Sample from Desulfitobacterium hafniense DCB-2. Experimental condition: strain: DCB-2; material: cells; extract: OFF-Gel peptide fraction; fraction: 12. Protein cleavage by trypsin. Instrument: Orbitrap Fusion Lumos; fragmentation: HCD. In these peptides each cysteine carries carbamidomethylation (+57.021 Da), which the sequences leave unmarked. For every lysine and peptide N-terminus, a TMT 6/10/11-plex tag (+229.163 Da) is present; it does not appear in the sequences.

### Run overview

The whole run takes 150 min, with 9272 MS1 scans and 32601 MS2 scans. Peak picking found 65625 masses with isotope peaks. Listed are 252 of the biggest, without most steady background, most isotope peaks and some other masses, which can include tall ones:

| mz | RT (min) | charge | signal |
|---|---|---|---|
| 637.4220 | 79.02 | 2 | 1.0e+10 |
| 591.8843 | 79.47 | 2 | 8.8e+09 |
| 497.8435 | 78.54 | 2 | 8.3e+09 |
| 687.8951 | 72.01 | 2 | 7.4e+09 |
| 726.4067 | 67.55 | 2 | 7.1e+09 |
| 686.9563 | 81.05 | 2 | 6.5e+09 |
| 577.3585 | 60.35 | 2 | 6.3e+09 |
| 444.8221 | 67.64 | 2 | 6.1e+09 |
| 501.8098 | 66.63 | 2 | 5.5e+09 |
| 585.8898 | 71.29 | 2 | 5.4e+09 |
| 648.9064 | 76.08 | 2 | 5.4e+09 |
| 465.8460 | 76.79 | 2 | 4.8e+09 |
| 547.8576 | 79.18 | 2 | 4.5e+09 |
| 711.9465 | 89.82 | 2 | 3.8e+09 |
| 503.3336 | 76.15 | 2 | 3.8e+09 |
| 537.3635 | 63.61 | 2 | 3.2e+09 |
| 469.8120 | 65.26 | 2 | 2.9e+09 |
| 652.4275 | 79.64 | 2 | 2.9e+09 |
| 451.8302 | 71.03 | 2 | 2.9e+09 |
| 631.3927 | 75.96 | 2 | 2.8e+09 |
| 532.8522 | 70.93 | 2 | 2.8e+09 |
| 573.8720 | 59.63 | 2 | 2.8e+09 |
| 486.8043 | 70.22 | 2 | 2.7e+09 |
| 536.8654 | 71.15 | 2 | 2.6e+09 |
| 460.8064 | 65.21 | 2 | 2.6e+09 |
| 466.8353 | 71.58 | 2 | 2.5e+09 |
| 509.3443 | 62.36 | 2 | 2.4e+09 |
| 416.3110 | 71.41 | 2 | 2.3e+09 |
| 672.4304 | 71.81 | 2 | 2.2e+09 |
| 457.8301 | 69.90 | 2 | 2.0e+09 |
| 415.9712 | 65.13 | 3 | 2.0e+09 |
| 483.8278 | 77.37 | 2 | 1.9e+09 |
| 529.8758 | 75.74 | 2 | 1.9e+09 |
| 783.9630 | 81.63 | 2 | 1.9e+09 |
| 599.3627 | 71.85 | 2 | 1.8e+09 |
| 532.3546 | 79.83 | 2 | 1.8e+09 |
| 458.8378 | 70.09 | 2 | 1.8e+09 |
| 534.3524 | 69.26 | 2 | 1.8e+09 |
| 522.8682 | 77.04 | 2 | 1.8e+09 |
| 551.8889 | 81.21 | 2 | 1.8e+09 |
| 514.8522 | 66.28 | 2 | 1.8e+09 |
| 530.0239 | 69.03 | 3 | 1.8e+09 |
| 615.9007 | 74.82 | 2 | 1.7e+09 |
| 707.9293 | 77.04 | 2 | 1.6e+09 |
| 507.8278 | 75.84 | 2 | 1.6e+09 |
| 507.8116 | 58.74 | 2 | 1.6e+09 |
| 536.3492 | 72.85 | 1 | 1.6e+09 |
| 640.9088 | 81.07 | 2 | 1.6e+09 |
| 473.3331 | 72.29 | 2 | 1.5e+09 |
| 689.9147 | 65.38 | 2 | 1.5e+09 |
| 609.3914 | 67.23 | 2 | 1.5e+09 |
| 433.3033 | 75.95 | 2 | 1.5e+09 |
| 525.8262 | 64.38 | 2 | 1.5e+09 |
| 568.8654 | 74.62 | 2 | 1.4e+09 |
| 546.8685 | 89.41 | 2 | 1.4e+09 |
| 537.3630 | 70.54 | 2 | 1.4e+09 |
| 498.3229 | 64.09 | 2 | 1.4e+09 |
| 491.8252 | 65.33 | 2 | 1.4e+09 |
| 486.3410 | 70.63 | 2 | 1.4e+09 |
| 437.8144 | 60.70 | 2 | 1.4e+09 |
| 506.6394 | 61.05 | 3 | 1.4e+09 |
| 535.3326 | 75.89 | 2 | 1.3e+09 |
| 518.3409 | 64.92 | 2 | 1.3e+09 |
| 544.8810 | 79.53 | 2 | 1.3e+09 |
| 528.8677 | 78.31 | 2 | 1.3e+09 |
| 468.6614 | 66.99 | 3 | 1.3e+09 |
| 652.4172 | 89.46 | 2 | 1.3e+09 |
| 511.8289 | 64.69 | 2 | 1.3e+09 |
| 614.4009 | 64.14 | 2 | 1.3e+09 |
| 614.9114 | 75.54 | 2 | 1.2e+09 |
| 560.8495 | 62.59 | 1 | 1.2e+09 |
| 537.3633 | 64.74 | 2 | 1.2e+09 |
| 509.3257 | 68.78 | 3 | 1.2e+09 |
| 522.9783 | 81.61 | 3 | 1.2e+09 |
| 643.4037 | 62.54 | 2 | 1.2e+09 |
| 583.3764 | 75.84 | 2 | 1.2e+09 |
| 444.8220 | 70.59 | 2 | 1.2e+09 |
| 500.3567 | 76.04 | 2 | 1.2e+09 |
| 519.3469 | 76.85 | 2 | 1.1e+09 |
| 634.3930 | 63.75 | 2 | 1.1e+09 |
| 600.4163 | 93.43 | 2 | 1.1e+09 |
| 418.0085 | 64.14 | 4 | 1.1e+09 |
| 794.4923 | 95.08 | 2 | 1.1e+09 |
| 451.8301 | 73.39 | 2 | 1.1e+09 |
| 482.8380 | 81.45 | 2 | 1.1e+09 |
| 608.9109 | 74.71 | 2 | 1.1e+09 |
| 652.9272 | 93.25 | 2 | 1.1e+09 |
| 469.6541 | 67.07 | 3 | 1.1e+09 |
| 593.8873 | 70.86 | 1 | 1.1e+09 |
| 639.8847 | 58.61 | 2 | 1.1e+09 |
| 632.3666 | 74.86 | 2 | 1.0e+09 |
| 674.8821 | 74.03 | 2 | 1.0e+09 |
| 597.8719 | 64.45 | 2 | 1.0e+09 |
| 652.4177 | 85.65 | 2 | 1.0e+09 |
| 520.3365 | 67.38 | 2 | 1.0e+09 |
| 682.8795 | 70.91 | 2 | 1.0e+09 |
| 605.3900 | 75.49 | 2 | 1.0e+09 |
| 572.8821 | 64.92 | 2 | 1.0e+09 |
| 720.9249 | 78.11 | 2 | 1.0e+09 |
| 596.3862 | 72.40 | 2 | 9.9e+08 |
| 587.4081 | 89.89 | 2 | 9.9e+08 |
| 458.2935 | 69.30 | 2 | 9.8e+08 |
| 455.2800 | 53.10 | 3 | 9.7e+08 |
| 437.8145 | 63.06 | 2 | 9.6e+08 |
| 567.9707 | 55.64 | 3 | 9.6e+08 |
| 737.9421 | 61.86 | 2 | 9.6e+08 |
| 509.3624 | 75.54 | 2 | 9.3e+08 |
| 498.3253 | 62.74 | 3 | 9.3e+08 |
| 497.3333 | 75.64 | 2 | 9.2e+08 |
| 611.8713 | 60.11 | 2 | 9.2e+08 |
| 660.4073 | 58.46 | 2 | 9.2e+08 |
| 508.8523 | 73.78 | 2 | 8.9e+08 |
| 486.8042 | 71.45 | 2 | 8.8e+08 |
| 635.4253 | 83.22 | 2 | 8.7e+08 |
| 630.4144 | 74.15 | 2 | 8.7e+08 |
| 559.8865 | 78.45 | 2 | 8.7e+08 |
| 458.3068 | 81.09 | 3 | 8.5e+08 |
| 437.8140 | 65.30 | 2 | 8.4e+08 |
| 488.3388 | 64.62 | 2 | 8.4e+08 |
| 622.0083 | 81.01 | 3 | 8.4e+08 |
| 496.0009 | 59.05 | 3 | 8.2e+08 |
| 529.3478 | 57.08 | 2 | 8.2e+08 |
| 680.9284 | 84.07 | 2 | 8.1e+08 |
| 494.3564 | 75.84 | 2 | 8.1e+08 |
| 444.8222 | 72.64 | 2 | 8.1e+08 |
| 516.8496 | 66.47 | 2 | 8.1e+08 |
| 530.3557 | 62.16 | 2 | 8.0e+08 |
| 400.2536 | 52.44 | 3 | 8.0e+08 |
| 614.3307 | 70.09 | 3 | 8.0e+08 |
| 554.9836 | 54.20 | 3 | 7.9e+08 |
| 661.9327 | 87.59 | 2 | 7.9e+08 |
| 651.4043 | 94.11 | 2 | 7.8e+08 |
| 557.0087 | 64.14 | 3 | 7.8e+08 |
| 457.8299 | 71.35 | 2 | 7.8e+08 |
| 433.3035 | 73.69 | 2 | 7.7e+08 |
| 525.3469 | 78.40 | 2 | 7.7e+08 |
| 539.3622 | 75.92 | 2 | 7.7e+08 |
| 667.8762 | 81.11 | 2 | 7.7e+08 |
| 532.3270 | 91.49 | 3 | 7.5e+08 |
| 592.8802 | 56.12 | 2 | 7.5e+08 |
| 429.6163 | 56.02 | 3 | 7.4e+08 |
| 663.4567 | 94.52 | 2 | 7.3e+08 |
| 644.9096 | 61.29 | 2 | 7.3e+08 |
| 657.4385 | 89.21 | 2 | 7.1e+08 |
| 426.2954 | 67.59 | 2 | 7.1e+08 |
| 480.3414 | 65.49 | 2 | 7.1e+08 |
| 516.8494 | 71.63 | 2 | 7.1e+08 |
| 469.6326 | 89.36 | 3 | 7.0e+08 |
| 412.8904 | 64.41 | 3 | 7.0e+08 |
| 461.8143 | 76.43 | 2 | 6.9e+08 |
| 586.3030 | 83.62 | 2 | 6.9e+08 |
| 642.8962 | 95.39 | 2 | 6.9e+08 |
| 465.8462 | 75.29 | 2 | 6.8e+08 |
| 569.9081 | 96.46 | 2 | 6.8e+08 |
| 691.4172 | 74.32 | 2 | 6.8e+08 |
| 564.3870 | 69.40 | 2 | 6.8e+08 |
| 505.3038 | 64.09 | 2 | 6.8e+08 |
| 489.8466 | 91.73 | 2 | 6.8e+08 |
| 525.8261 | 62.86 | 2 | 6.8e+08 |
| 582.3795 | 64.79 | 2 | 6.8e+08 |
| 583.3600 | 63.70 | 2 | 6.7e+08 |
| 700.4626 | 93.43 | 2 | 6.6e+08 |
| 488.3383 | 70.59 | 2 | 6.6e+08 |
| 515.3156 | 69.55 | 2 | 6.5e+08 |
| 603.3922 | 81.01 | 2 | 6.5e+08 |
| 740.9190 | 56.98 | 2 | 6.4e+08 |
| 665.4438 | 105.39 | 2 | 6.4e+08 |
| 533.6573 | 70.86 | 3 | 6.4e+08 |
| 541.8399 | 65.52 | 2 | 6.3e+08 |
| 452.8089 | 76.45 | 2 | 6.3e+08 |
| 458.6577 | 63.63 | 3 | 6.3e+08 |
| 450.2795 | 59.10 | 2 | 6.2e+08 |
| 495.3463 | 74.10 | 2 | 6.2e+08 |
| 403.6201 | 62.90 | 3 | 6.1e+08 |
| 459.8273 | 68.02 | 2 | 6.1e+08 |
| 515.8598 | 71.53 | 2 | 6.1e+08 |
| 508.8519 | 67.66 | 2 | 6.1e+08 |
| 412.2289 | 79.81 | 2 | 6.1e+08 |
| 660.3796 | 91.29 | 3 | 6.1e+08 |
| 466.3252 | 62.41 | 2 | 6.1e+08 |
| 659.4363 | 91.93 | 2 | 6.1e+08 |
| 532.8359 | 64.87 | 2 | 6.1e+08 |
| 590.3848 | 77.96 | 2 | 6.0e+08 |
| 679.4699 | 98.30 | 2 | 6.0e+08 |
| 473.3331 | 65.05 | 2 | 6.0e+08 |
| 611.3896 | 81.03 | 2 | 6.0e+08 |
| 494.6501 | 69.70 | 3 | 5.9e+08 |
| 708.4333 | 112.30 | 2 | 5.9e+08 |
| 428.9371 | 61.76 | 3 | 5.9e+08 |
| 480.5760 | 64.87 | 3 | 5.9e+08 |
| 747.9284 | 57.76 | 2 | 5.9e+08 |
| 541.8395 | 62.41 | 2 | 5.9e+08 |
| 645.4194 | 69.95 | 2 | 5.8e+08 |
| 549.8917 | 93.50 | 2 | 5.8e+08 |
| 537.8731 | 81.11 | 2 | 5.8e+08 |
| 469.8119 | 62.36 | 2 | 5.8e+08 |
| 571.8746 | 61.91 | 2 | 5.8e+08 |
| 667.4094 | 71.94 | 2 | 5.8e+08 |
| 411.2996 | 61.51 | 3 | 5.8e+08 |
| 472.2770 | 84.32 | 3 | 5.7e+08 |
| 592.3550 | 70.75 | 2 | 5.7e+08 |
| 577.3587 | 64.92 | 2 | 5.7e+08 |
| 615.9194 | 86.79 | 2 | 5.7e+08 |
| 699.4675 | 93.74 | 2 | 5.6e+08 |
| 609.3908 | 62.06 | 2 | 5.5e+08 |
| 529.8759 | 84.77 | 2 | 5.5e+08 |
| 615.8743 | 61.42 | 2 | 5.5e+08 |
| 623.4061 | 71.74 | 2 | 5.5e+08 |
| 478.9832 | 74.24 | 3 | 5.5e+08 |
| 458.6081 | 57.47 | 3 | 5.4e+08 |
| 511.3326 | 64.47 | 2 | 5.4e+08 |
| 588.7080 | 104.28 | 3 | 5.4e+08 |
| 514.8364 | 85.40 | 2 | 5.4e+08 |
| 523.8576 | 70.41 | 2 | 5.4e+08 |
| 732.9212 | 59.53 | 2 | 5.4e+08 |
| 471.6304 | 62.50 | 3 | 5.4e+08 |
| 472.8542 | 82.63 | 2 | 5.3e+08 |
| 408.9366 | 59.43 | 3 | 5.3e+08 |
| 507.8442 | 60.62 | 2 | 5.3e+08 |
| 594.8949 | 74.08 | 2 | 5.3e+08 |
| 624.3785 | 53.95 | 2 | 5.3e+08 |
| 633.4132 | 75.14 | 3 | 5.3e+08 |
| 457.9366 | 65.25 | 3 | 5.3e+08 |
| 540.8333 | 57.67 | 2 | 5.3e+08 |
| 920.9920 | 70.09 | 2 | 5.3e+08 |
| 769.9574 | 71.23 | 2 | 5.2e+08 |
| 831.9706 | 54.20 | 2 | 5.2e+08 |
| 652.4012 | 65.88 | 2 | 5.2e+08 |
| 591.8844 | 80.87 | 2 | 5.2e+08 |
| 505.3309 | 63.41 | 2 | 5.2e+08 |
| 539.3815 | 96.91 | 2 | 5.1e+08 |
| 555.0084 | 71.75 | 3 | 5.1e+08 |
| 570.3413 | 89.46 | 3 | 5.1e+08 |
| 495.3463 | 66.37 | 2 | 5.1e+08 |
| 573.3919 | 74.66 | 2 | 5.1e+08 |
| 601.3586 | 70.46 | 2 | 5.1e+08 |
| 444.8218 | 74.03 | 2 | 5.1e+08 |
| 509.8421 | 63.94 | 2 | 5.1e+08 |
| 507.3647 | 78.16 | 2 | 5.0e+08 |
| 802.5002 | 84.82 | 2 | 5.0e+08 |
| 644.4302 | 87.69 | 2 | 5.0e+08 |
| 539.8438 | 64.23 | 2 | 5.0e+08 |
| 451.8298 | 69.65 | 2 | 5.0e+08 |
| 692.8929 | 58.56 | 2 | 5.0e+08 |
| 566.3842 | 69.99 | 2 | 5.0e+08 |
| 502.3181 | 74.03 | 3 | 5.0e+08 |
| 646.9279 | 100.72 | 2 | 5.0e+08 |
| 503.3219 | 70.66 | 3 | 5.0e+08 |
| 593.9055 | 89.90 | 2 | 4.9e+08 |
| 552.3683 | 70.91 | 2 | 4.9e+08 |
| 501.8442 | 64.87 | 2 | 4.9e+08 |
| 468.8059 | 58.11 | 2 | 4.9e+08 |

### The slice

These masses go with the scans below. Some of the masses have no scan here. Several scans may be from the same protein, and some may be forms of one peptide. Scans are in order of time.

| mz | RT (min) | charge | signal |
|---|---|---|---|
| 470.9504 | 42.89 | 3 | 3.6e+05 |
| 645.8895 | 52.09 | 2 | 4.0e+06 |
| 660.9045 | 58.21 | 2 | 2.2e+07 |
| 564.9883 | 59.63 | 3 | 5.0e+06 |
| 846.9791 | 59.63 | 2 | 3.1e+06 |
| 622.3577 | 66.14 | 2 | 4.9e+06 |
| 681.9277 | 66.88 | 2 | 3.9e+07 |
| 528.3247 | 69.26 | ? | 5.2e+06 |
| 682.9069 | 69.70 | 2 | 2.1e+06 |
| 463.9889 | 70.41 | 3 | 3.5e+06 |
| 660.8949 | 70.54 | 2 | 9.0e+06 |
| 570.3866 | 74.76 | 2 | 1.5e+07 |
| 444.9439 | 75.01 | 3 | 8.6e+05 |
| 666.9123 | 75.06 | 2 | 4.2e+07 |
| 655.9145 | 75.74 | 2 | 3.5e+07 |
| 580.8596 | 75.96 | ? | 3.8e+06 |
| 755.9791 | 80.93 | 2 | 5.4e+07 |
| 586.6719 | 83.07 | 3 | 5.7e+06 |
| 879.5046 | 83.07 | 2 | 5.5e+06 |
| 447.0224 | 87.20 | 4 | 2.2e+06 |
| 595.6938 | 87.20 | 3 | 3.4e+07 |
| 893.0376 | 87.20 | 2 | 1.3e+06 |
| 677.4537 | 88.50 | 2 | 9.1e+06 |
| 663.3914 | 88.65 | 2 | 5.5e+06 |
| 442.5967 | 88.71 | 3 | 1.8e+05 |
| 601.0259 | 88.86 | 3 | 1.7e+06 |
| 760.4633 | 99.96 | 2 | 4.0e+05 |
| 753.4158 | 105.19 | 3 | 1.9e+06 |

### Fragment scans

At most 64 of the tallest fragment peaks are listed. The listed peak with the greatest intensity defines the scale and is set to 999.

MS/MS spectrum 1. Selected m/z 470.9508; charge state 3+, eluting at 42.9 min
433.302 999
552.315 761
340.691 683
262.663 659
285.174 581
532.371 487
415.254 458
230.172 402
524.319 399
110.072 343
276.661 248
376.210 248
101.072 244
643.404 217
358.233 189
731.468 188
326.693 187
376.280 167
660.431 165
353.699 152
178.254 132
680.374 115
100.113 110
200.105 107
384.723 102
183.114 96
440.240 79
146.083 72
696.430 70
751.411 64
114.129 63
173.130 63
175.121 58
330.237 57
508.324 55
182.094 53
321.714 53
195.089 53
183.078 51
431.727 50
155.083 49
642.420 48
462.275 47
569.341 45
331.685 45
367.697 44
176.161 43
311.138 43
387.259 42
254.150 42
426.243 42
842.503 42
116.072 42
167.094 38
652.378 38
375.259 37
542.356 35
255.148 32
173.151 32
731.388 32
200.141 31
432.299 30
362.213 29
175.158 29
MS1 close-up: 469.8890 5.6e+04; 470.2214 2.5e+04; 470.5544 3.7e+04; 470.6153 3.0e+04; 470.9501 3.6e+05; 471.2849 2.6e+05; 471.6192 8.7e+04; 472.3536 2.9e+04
First choice: QGHQAQVGK (high)
Fragment matches:
y1 376.28
y2 433.30
y3 532.37
y4 660.43
y5 731.47
b1 358.23
b2 415.25
b3 552.32
b3^2 276.66
b4 680.37
b4^2 340.69
b5 751.41
b5^2 376.21
b6^2 440.24
y4-18 642.42
y4-17 643.40
y6-17 842.50
b4-18^2 331.69
b5-17^2 367.70
b6-17^2 431.73
a1 330.24
a2 387.26
a3 524.32
a4 652.38
internal GH-28 167.09
internal GH 195.09
internal QA 200.11
imm(Q) 101.07
imm(H) 110.07
intact tag 230.17

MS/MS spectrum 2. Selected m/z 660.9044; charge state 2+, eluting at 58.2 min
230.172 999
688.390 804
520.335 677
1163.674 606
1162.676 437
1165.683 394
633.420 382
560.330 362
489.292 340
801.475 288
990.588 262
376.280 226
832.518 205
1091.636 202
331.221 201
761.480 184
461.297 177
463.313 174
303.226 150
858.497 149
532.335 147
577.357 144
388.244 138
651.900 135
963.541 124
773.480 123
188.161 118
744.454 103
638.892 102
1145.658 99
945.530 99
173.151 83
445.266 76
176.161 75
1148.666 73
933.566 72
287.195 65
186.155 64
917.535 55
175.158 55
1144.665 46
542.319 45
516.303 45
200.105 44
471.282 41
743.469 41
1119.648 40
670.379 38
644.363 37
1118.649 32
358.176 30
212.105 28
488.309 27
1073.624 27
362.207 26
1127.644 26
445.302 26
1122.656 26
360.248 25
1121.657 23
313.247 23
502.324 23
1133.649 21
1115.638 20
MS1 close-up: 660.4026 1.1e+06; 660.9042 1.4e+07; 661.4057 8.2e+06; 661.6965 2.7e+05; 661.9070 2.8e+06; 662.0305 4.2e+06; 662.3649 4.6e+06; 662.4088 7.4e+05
First choice: TGTAQIGSK (high)
Fragment matches:
y1 376.28
y2 463.31
y3 520.34
y4 633.42
y5 761.48
y6 832.52
y7 933.57
y8 990.59
b1 331.22
b2 388.24
b3 489.29
b4 560.33
b5 688.39
b6 801.48
b7 858.50
b8 945.53
y2-18 445.30
y3-18 502.32
y5-18 743.47
y5-17 744.45
b3-18 471.28
b4-18 542.32
b5-18 670.38
a1 303.23
a2 360.25
a3 461.30
a4 532.34
a6 773.48
a8 917.54
precursor-18^2 651.90
internal AQ 200.11
internal GTAQ 358.18
intact tag 230.17

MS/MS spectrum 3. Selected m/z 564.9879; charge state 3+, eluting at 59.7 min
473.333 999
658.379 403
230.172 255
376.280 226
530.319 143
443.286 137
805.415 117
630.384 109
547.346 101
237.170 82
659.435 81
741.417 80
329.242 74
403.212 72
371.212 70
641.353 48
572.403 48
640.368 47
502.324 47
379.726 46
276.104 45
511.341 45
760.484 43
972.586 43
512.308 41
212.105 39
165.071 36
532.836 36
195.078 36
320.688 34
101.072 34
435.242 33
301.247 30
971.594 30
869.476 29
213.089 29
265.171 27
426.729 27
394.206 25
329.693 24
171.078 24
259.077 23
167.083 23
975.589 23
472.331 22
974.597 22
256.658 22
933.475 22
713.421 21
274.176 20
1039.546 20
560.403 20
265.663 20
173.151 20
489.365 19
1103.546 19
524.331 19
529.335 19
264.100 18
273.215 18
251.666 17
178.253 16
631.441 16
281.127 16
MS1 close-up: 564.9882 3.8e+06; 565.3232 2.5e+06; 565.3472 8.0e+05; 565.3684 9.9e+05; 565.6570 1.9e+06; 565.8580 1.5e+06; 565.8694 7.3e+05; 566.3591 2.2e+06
First choice: VNSQM(+15.99)QTSVPK (high)
Fragment matches:
y1 376.28
y2 473.33
y2^2 237.17
y3 572.40
y4 659.44
y5 760.48
b1 329.24
b2 443.29
b3 530.32
b4 658.38
b5 805.42
b6 933.48
b3-18 512.31
b4-18 640.37
b4-17 641.35
b5-64 741.42
b6-64 869.48
b8-18 1103.55
a1 301.25
a3 502.32
a4 630.38
internal QM(+15.99) 276.10
imm(Q) 101.07
intact tag 230.17

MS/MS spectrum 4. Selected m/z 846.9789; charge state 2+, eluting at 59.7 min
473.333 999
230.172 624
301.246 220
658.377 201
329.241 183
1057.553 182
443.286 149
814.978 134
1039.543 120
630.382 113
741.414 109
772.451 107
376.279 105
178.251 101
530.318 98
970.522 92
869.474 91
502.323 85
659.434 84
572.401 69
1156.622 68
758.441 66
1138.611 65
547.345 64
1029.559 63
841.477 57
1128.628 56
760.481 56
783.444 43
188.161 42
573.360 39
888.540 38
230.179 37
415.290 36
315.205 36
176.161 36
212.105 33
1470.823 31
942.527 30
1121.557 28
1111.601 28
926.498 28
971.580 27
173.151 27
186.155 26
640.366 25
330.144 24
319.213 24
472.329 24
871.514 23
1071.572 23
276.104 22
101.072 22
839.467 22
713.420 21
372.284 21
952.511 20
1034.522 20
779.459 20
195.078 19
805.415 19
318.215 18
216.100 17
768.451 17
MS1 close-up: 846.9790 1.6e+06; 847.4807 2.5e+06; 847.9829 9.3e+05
The same neutral mass as scan 3, at another charge and at about the same time. The peaks in common include scan 3's b3, b4, b5, y1, y2, y3, y4 and y5.
First choice: VNSQM(+15.99)QTSVPK (high)
Fragment matches:
y1 376.28
y2 473.33
y3 572.40
y4 659.43
y5 760.48
y6 888.54
b1 329.24
b2 443.29
b3 530.32
b4 658.38
b5 805.42
b7 1034.52
b8 1121.56
y6-17 871.51
y7-64 971.58
b4-18 640.37
b5-64 741.41
b6-64 869.47
b7-64 970.52
b8-64 1057.55
b9-64 1156.62
a1 301.25
a2 415.29
a3 502.32
a4 630.38
precursor-64^2 814.98
internal SQ 216.10
internal QM(+15.99) 276.10
internal NSQ 330.14
imm(Q) 101.07
intact tag 230.17

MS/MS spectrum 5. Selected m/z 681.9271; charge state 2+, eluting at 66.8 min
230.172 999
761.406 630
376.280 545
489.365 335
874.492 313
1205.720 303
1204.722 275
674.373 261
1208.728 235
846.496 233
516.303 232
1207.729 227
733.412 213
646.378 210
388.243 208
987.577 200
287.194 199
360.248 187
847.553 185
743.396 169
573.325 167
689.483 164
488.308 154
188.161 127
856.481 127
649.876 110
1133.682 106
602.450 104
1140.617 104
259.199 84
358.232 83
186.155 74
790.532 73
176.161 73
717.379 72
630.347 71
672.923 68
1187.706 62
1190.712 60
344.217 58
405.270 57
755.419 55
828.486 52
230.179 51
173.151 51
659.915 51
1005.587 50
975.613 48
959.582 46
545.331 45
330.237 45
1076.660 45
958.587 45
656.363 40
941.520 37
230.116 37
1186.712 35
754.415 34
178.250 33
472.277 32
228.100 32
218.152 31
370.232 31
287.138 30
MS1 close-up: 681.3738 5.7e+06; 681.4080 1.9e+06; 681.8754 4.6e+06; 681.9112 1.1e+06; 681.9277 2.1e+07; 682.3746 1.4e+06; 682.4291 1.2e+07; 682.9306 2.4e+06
First choice: GTQGTSIIK (high)
Fragment matches:
y1 376.28
y2 489.37
y3 602.45
y4 689.48
y5 790.53
y6 847.55
y7 975.61
y7^2 488.31
y8 1076.66
b1 287.19
b2 388.24
b3 516.30
b4 573.33
b5 674.37
b6 761.41
b7 874.49
b8 987.58
y7-17 958.59
b2-18 370.23
b5-18 656.36
b6-18 743.40
b7-18 856.48
a1 259.20
a2 360.25
a4 545.33
a5 646.38
a6 733.41
a7 846.50
a8 959.58
precursor-18^2 672.92
internal TQ 230.12
internal TQG 287.14
intact tag 230.17

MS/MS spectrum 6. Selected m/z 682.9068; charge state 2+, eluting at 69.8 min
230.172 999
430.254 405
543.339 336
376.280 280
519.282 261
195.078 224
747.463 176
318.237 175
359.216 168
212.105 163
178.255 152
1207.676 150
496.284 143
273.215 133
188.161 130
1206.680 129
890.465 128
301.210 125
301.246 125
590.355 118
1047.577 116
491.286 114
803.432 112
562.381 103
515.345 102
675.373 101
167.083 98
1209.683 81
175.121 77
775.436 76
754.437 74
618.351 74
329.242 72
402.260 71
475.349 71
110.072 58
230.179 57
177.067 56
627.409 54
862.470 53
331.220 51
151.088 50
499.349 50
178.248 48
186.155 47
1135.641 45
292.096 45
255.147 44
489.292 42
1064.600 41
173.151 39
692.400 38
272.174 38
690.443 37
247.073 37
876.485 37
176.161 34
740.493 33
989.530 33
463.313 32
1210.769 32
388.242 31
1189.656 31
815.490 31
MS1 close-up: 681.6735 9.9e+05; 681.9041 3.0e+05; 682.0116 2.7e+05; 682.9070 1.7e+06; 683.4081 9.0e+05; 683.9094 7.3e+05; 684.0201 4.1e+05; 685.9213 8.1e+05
First choice: AW(+31.99)VGQSVK (fairly high)
Fragment matches:
y1 376.28
y2 475.35
y3 562.38
y4 690.44
y5 747.46
y7 1064.60
b1 301.21
b2 519.28
b3 618.35
b4 675.37
b5 803.43
b6 890.47
b7 989.53
y7-17 1047.58
a1 273.22
a2 491.29
a3 590.36
a5 775.44
a6 862.47
intact tag 230.17

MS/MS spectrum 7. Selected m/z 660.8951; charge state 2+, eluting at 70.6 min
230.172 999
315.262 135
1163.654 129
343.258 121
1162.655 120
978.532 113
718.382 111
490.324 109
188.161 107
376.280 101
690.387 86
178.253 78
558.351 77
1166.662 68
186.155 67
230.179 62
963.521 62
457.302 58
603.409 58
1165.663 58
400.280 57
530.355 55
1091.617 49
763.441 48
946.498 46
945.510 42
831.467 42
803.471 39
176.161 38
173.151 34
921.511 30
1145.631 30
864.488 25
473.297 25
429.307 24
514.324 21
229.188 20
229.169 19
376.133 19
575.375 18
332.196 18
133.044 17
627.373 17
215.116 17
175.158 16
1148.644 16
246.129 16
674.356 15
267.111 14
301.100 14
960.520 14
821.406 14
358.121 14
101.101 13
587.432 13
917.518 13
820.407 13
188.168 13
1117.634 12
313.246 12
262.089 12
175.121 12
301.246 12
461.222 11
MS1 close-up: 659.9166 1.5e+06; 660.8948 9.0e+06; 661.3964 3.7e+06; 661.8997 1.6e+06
First choice: LGGTCLNK (high)
Fragment matches:
y1 376.28
y2 490.32
y3 603.41
y4 763.44
y5 864.49
y6 921.51
y7 978.53
b1 343.26
b2 400.28
b3 457.30
b4 558.35
b5 718.38
b6 831.47
b7 945.51
y2-17 473.30
y7-18 960.52
a1 315.26
a3 429.31
a4 530.36
a5 690.39
a6 803.47
a7 917.52
internal GGTC 376.13
imm(C(cam)) 133.04
intact tag 230.17

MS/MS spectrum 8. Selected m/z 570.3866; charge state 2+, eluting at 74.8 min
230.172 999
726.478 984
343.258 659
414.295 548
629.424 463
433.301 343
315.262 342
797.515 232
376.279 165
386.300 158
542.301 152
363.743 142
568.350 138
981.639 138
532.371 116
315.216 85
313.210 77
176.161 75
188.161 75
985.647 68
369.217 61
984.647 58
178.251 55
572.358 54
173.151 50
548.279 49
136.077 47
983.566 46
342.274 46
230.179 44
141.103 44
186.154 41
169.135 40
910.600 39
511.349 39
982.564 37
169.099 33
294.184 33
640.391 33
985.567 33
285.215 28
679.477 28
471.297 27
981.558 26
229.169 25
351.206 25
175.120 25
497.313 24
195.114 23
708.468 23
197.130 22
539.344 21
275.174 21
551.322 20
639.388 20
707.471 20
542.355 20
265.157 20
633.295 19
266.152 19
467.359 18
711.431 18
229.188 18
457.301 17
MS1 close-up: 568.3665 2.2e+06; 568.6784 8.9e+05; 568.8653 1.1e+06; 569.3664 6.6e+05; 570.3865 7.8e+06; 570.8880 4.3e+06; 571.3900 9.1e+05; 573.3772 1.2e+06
First choice: LAPPVGK (high)
Fragment matches:
y1 376.28
y2 433.30
y3 532.37
y4 629.42
y4^2 315.22
y5 726.48
y5^2 363.74
y6 797.52
b1 343.26
b2 414.30
b3 511.35
b5 707.47
a1 315.26
a2 386.30
a5 679.48
internal AP-28 141.10
internal AP 169.10
internal PV-28 169.14
internal PP 195.11
internal PV 197.13
internal APP 266.15
internal PPV 294.18
internal PPVG 351.21
intact tag 230.17

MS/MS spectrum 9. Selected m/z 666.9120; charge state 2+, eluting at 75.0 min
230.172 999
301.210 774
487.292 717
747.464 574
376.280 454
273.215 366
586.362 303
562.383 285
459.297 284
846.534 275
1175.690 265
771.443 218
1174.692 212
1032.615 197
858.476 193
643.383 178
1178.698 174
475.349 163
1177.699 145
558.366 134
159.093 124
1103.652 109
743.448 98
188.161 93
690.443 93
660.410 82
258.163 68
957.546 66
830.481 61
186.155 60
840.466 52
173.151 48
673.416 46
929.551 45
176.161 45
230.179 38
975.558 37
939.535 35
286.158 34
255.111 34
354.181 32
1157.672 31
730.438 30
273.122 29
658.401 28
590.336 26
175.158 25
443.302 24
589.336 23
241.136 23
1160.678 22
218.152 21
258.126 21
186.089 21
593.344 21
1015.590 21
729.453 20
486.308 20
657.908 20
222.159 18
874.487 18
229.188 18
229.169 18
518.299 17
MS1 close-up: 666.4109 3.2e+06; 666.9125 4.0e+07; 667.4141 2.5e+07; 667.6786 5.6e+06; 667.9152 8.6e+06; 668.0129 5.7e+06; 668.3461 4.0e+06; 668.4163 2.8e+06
Relative to scan 6, this peptide measures about 31.99 Da lighter. Recurring here: that scan's b1, y1, y2, y3, y4 and y5. Shifted by that mass: that scan's b2 to 487.29, b3 to 586.36, b4 to 643.38, b5 to 771.44, b6 to 858.48.
First choice: AWVGQSVK (high)
Fragment matches:
y1 376.28
y2 475.35
y3 562.38
y4 690.44
y5 747.46
y6 846.53
y7 1032.62
b1 301.21
b2 487.29
b3 586.36
b4 643.38
b5 771.44
b6 858.48
b7 957.55
y4-17 673.42
y5-18 729.45
y5-17 730.44
y7-17 1015.59
b6-18 840.47
b7-18 939.54
a1 273.22
a2 459.30
a3 558.37
a5 743.45
a6 830.48
a7 929.55
precursor-18^2 657.91
precursor-17^2 658.40
internal GQ 186.09
internal GQS-18 255.11
internal WV-28 258.16
internal GQS 273.12
internal WV 286.16
imm(W) 159.09
intact tag 230.17

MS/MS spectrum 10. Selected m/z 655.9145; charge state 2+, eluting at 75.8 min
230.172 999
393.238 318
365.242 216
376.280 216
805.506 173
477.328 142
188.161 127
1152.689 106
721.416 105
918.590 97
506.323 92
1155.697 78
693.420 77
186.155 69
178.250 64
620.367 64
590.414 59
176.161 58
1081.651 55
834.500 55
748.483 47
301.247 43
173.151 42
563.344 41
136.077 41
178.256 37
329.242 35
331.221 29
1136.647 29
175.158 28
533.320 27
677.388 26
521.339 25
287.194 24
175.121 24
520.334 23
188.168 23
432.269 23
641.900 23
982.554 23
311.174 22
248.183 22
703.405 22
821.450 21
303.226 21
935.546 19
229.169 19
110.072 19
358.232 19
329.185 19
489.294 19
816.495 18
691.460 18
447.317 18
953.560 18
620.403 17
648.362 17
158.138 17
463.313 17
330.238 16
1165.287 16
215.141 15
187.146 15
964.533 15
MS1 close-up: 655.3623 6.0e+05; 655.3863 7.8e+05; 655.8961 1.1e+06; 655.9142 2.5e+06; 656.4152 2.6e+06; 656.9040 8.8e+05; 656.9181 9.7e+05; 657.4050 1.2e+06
First choice: YIGGTITK (high)
Fragment matches:
y1 376.28
y2 477.33
y3 590.41
y4 691.46
y5 748.48
y6 805.51
y7 918.59
b1 393.24
b2 506.32
b3 563.34
b4 620.37
b5 721.42
b6 834.50
b7 935.55
b5-18 703.41
b6-18 816.50
a1 365.24
a5 693.42
internal TI-28 187.15
internal TI 215.14
internal IGGT 329.19
imm(Y) 136.08
intact tag 230.17

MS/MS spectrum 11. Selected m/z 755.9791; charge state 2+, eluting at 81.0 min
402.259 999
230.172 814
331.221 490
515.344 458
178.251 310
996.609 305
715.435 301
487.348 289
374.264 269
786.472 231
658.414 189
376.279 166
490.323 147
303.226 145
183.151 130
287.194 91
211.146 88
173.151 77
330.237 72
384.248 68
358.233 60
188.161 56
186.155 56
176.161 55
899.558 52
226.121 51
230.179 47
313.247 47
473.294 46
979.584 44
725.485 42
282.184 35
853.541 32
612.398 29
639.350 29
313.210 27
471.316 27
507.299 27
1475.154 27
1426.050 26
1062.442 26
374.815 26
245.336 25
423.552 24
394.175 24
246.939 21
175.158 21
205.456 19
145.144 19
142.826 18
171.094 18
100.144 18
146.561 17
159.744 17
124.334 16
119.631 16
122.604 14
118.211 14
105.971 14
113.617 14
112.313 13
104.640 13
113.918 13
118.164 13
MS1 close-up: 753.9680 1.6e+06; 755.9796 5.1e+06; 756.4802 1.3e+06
First choice: TAIPLAGPANK (high)
Fragment matches:
y1 376.28
y2 490.32
y4 658.41
y5 715.44
y6 786.47
y7 899.56
y8 996.61
b1 331.22
b2 402.26
b3 515.34
b4 612.40
b5 725.49
b7 853.54
y2-17 473.29
y8-17 979.58
b2-18 384.25
a1 303.23
a2 374.26
a3 487.35
internal IP-28 183.15
internal IP 211.15
internal AGP 226.12
internal AIP 282.18
internal PLAGPA 507.30
intact tag 230.17

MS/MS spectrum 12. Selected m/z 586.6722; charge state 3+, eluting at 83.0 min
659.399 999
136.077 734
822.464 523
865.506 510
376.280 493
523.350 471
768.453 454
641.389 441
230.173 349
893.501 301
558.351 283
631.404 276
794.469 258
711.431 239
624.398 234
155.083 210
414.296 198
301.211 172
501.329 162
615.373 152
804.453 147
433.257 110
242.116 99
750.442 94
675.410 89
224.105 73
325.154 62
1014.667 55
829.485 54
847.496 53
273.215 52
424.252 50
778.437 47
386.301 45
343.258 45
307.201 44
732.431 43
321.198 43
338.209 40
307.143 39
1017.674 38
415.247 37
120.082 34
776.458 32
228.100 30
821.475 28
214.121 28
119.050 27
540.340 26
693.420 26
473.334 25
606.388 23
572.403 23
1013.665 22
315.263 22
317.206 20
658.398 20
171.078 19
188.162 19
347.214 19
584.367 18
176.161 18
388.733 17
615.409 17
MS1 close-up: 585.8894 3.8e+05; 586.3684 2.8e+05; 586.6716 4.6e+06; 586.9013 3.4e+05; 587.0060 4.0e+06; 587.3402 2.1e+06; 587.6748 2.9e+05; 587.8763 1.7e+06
First choice: ALSGTYAPGSTFK (high)
Fragment matches:
y1 376.28
y2 523.35
y3 624.40
y4 711.43
y5 768.45
y6 865.51
y6^2 433.26
b1 301.21
b2 414.30
b3 501.33
b4 558.35
b5 659.40
b6 822.46
b7 893.50
y3-18 606.39
y4-18 693.42
y4-18^2 347.21
y5-18 750.44
y6-18 847.50
y6-18^2 424.25
b4-18 540.34
b5-18 641.39
b6-18 804.45
a1 273.22
a2 386.30
a3 473.33
a5 631.40
a6 794.47
internal PG 155.08
internal PGS-18 224.11
internal PGS 242.12
imm(F) 120.08
imm(Y) 136.08
intact tag 230.17

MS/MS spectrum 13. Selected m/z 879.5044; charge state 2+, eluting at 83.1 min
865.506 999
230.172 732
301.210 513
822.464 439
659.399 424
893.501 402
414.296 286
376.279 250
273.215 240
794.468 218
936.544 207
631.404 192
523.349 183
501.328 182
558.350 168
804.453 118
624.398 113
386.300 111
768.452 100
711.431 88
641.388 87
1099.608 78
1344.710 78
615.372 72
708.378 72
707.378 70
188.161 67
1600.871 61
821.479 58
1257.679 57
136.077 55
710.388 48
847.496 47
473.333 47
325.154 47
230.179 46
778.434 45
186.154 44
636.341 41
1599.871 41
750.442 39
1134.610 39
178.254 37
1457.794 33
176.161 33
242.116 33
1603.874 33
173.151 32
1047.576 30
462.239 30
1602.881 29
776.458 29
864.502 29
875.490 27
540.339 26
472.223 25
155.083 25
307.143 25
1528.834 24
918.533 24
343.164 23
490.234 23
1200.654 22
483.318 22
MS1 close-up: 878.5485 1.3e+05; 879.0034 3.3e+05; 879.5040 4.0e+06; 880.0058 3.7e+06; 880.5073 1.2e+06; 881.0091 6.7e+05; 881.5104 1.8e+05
Same neutral mass as scan 12, in a different charge state and at about the same time. Recurring here: scan 12's b6, b7, y1, y2, y3, y4, y5 and y6.
First choice: ALSGTYAPGSTFK (high)
Fragment matches:
y1 376.28
y2 523.35
y3 624.40
y4 711.43
y5 768.45
y6 865.51
y7 936.54
y8 1099.61
y9 1200.65
y10 1257.68
y11 1344.71
y12 1457.79
b1 301.21
b2 414.30
b3 501.33
b4 558.35
b5 659.40
b6 822.46
b7 893.50
b9 1047.58
b10 1134.61
y5-18 750.44
y6-18 847.50
y7-18 918.53
b3-18 483.32
b4-18 540.34
b5-18 641.39
b6-18 804.45
b7-18 875.49
a1 273.22
a2 386.30
a3 473.33
a5 631.40
a6 794.47
internal PG 155.08
internal PGS 242.12
internal PGST 343.16
internal PGSTF 490.23
imm(Y) 136.08
intact tag 230.17

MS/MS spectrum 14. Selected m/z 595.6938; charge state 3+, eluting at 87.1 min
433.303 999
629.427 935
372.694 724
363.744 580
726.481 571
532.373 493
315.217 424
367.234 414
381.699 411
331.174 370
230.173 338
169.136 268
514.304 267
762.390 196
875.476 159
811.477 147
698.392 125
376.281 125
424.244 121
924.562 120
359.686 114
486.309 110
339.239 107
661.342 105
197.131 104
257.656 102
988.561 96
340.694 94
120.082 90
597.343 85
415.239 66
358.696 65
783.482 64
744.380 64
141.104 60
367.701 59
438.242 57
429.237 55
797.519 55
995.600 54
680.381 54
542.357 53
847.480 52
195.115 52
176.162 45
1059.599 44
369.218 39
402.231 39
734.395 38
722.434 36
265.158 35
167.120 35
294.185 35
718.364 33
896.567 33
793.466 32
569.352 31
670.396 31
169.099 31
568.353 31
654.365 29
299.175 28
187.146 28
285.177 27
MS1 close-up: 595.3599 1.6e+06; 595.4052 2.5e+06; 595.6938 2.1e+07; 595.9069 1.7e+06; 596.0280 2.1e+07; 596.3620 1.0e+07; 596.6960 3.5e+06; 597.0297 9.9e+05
Relative to scan 8, the neutral mass is about 645.30 Da heavier. The peaks in common include that scan's y1, y2, y3, y4, y4^2, y5, y5^2 and y6. Shifted by that mass: scan 8's b1 to 988.56 (b6 here), b2 to 1059.60 (b7 here).
First choice: HFM(+15.99)TLLAPPVGK (high)
Fragment matches:
y1 376.28
y2 433.30
y3 532.37
y4 629.43
y4^2 315.22
y5 726.48
y5^2 363.74
y6 797.52
b1 367.23
b2 514.30
b2^2 257.66
b3 661.34
b3^2 331.17
b4 762.39
b4^2 381.70
b5 875.48
b5^2 438.24
b6 988.56
b7 1059.60
b3-64 597.34
b4-64 698.39
b4-18 744.38
b4-18^2 372.69
b5-64 811.48
b5-18^2 429.24
b6-64 924.56
b7-64 995.60
a1 339.24
a2 486.31
a4 734.40
a5 847.48
internal AP-28 141.10
internal PP-28 167.12
internal AP 169.10
internal PV-28 169.14
internal PP 195.12
internal PV 197.13
internal PPV 294.19
imm(F) 120.08
intact tag 230.17

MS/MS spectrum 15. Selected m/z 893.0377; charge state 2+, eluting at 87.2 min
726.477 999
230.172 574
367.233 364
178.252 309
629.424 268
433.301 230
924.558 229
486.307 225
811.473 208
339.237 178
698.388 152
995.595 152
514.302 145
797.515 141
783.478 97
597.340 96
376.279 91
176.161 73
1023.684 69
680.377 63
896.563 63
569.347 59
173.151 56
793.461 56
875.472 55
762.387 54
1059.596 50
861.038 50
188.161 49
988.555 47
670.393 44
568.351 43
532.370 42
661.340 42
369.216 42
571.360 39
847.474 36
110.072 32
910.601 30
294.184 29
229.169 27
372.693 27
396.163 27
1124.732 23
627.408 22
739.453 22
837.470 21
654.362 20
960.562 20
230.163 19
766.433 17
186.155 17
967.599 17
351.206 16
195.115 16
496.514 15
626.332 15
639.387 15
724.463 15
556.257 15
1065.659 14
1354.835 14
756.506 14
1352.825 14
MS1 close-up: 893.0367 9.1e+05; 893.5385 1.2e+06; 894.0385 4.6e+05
Same neutral mass as scan 14, in a different charge state and at about the same time. Recurring here: scan 14's b6, b7, y1, y2, y3, y4, y5 and y6.
First choice: HFM(+15.99)TLLAPPVGK (high)
Fragment matches:
y1 376.28
y2 433.30
y3 532.37
y4 629.42
y5 726.48
y6 797.52
y7 910.60
y8 1023.68
y9 1124.73
b1 367.23
b2 514.30
b3 661.34
b4 762.39
b5 875.47
b6 988.56
b7 1059.60
y11-64 1354.84
b3-64 597.34
b4-64 698.39
b5-64 811.47
b6-64 924.56
b7-64 995.60
a1 339.24
a2 486.31
a5 847.47
a6 960.56
precursor-64^2 861.04
internal PP 195.12
internal PPV 294.18
internal PPVG 351.21
internal FM(+15.99)T 396.16
imm(H) 110.07
intact tag 230.17

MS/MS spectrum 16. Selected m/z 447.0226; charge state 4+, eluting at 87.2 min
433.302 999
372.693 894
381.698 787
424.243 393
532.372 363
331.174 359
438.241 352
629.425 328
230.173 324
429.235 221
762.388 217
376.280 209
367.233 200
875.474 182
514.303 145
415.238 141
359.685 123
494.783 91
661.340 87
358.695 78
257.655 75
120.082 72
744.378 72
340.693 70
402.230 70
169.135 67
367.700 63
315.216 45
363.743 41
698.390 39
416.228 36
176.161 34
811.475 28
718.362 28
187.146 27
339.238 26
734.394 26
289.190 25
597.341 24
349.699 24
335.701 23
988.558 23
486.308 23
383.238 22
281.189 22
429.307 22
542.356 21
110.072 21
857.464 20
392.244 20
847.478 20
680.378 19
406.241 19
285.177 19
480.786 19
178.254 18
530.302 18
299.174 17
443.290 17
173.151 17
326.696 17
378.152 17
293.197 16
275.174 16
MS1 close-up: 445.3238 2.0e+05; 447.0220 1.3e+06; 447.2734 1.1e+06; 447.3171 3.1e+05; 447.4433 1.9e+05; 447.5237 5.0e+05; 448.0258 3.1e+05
The same neutral mass as scan 15, in a different charge state and at about the same time. Recurring here: that scan's b3, b4, b5, b6, y1, y2, y3 and y4.
First choice: HFM(+15.99)TLLAPPVGK (high)
Fragment matches:
y1 376.28
y2 433.30
y3 532.37
y4 629.43
y4^2 315.22
y5^2 363.74
b1 367.23
b2 514.30
b2^2 257.66
b3 661.34
b3^2 331.17
b4 762.39
b4^2 381.70
b5 875.47
b5^2 438.24
b6 988.56
b6^2 494.78
b7^2 530.30
b3-64 597.34
b4-64 698.39
b4-18 744.38
b4-18^2 372.69
b5-64 811.48
b5-18 857.46
b5-18^2 429.24
a1 339.24
a2 486.31
a4 734.39
a5 847.48
imm(H) 110.07
imm(F) 120.08
intact tag 230.17

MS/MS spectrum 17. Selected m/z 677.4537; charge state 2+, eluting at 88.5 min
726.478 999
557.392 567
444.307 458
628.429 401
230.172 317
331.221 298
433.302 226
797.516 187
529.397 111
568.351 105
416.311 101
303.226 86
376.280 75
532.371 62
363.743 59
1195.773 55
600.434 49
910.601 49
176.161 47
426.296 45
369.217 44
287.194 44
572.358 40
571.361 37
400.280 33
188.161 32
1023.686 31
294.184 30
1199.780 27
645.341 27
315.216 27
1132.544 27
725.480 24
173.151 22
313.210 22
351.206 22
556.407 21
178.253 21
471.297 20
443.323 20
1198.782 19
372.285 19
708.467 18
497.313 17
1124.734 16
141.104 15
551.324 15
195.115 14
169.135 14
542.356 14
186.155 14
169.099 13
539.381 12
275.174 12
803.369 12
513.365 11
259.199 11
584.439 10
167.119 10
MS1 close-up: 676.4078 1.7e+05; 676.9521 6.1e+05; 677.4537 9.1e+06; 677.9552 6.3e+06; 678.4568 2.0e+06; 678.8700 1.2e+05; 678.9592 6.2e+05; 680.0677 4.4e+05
Compared with scan 8, the neutral mass is about 214.13 Da heavier. Shared peaks include that scan's y1, y2, y3, y4^2, y5, y5^2 and y6. Moved by the same mass: that scan's b1 to 557.39 (b3 here), b2 to 628.43 (b4 here), b3 to 725.48 (b5 here).
First choice: TLLAPPVGK (high)
Fragment matches:
y1 376.28
y2 433.30
y3 532.37
y4^2 315.22
y5 726.48
y5^2 363.74
y6 797.52
y7 910.60
y8 1023.69
b1 331.22
b2 444.31
b3 557.39
b4 628.43
b5 725.48
b2-18 426.30
b3-18 539.38
a1 303.23
a2 416.31
a3 529.40
a4 600.43
internal AP-28 141.10
internal PP-28 167.12
internal AP 169.10
internal PP 195.12
internal PPV 294.18
internal PPVG 351.21
intact tag 230.17

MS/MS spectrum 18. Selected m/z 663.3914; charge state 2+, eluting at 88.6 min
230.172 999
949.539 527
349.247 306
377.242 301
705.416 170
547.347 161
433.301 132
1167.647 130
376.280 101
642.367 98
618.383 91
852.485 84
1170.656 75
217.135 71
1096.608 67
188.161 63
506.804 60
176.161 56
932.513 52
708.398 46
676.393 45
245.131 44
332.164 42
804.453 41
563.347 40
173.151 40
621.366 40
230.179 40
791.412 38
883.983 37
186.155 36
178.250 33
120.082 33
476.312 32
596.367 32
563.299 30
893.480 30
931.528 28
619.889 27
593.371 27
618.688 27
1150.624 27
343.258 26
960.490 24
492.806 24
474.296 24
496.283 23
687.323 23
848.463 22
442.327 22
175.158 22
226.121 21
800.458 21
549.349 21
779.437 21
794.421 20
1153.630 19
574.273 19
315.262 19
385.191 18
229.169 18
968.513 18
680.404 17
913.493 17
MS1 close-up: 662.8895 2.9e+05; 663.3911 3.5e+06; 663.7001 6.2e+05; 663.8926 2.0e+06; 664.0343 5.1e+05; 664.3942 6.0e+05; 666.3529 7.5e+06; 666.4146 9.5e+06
First choice: FPFSANGK (high)
Fragment matches:
y1 376.28
y2 433.30
y3 547.35
y4 618.38
y5 705.42
y6 852.49
y7 949.54
b1 377.24
b2 474.30
b3 621.37
b4 708.40
b5 779.44
b6 893.48
y7-18 931.53
y7-17 932.51
a1 349.25
a3 593.37
a4 680.40
internal PF-28 217.14
internal PF 245.13
internal PFS 332.16
imm(F) 120.08
intact tag 230.17

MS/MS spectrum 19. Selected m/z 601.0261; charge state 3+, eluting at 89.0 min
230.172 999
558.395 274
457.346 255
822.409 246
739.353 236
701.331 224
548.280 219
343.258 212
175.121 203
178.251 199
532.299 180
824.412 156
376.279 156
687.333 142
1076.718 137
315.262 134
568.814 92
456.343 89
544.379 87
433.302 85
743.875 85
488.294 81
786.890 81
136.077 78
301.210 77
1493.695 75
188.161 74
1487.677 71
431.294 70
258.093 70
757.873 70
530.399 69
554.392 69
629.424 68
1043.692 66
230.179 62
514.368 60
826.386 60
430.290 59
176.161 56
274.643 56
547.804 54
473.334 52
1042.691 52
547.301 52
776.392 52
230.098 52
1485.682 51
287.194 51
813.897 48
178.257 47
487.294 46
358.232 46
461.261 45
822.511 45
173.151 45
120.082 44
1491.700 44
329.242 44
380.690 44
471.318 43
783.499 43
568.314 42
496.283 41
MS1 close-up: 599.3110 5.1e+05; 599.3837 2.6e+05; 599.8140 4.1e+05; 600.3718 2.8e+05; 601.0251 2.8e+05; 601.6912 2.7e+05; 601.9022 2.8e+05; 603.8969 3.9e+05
First choice: HFM(+31.99)TLLAPPVGK (very low)
Fragment matches:
y1 376.28
y2 433.30
y4 629.42
b2-18 496.28
b4-18^2 380.69
imm(F) 120.08
intact tag 230.17

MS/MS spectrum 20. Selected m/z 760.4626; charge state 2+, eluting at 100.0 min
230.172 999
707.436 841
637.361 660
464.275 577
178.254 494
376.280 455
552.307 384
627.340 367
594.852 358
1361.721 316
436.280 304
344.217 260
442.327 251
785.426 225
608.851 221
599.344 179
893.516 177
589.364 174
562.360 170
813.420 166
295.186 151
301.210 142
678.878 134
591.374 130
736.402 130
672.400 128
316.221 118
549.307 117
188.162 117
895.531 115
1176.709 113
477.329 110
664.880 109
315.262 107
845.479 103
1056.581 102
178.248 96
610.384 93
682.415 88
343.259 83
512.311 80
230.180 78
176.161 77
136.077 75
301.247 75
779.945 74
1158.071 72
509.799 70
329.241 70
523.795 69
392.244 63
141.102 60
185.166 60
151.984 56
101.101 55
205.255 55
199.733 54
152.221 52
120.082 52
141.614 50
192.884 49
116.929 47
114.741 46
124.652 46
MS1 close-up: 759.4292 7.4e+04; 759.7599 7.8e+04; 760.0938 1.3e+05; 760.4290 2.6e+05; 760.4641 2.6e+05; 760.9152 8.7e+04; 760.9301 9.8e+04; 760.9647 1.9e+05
First choice: NPALGYIWK (fairly high)
Fragment matches:
y1 376.28
y2 562.36
y5 895.53
y8 1176.71
b1 344.22
b3 512.31
b5 682.42
b6 845.48
a1 316.22
imm(Y) 136.08
intact tag 230.17

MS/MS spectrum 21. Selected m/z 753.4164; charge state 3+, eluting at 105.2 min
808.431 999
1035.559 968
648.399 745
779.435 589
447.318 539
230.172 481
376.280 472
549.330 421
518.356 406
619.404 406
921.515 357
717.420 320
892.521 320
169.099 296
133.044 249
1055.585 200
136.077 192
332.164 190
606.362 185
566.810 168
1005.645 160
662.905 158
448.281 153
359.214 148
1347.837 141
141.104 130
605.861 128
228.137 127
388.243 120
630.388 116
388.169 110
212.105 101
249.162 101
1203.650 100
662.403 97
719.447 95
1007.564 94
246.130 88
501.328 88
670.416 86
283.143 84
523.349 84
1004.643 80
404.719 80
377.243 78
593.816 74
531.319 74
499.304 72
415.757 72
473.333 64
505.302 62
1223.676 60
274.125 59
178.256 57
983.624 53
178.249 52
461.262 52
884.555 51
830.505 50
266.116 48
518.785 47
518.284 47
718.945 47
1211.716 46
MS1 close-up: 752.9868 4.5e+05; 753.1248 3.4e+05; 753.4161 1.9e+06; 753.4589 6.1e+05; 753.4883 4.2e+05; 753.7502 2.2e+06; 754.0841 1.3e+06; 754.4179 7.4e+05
First choice: FATVCINPAYICTAAK (high)
Fragment matches:
y1 376.28
y2 447.32
y3 518.36
y4 619.40
y5 779.44
y6 892.52
y7 1055.59
y9 1223.68
b1 377.24
b2 448.28
b3 549.33
b4 648.40
b5 808.43
b6 921.52
b7 1035.56
b9 1203.65
y3-17 501.33
b3-18 531.32
b4-18 630.39
a7 1007.56
internal PA-28 141.10
internal PA 169.10
internal NP 212.11
internal IN 228.14
internal CI-28 246.13
internal CI 274.13
internal NPA 283.14
internal PAY 332.16
internal CIN 388.17
imm(C(cam)) 133.04
imm(Y) 136.08
intact tag 230.17

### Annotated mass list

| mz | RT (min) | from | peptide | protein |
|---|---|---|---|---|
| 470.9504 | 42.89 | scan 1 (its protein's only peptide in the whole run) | QGHQAQVGK | DUF1848 domain-containing protein (B8FTC5) (rests on one peptide) |
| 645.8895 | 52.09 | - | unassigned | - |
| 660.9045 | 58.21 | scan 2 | TGTAQIGSK | Penicillin-binding protein 2 (B8FVF1) |
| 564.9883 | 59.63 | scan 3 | VNSQM(+15.99)QTSVPK | Dihydrolipoyl dehydrogenase (B8FT67) |
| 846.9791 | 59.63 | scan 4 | VNSQM(+15.99)QTSVPK | Dihydrolipoyl dehydrogenase (B8FT67) |
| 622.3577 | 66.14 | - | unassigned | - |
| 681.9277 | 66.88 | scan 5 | GTQGTSIIK | FAD-dependent pyridine nucleotide-disulphide oxidoreductase (B8FP32) |
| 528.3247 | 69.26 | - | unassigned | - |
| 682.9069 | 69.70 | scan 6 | AW(+31.99)VGQSVK | deoC |
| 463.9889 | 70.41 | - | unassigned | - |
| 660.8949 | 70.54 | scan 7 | LGGTCLNK | Dihydrolipoyl dehydrogenase (B8FT67) |
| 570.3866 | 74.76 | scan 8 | LAPPVGK | Putative formate dehydrogenase formation protein FdhE (B8FUK3) |
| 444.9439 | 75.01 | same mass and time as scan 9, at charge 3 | AWVGQSVK | deoC |
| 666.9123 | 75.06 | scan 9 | AWVGQSVK | deoC |
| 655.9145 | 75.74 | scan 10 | YIGGTITK | FAD-dependent pyridine nucleotide-disulphide oxidoreductase (B8FP32) |
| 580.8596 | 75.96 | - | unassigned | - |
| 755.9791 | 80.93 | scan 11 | TAIPLAGPANK | FAD-dependent pyridine nucleotide-disulphide oxidoreductase (B8FP32) |
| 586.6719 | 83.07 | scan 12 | ALSGTYAPGSTFK | Penicillin-binding protein 2 (B8FVF1) |
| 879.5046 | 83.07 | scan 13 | ALSGTYAPGSTFK | Penicillin-binding protein 2 (B8FVF1) |
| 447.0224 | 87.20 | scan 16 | HFM(+15.99)TLLAPPVGK | Putative formate dehydrogenase formation protein FdhE (B8FUK3) |
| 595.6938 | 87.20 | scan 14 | HFM(+15.99)TLLAPPVGK | Putative formate dehydrogenase formation protein FdhE (B8FUK3) |
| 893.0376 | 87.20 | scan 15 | HFM(+15.99)TLLAPPVGK | Putative formate dehydrogenase formation protein FdhE (B8FUK3) |
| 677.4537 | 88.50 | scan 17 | TLLAPPVGK | Putative formate dehydrogenase formation protein FdhE (B8FUK3) |
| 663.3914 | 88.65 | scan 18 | FPFSANGK | Dihydrolipoyl dehydrogenase (B8FT67) |
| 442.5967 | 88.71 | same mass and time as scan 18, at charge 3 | FPFSANGK | Dihydrolipoyl dehydrogenase (B8FT67) |
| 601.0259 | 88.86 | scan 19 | HFM(+31.99)TLLAPPVGK (only a guess) | Putative formate dehydrogenase formation protein FdhE (B8FUK3), if the peptide is right |
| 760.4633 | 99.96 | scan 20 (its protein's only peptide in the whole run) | NPALGYIWK | Glycosyl transferase group 1 (B8FX66) (rests on one peptide) |
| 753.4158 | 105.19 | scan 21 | FATVCINPAYICTAAK | deoC |

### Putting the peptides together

- Scans 2, 12 and 13: 2 peptides of Penicillin-binding protein 2 (Dhaf_4348, B8FVF1). These scans cover residues 347-359 and 632-640 of its 697 residues.
- Scans 3, 4, 7 and 18: 3 peptides of Dihydrolipoyl dehydrogenase (Dhaf_4074, B8FT67). These scans cover residues 37-44, 292-302 and 374-381 of its 461 residues.
- Scans 5, 10 and 11: 3 peptides of FAD-dependent pyridine nucleotide-disulphide oxidoreductase (Dhaf_1505, B8FP32). These scans cover residues 49-56, 297-307 and 325-333 of its 581 residues.
- Scans 6, 9 and 21: 2 peptides of Deoxyribose-phosphate aldolase (deoC, B8FUK9). These scans cover residues 36-51 and 176-183 of its 218 residues.
- Scans 8, 14, 15, 16 and 17: 3 peptides of Putative formate dehydrogenase formation protein FdhE (Dhaf_4268, B8FUK3). These scans cover residues 140-151 of its 242 residues. Scan 19 may belong here too.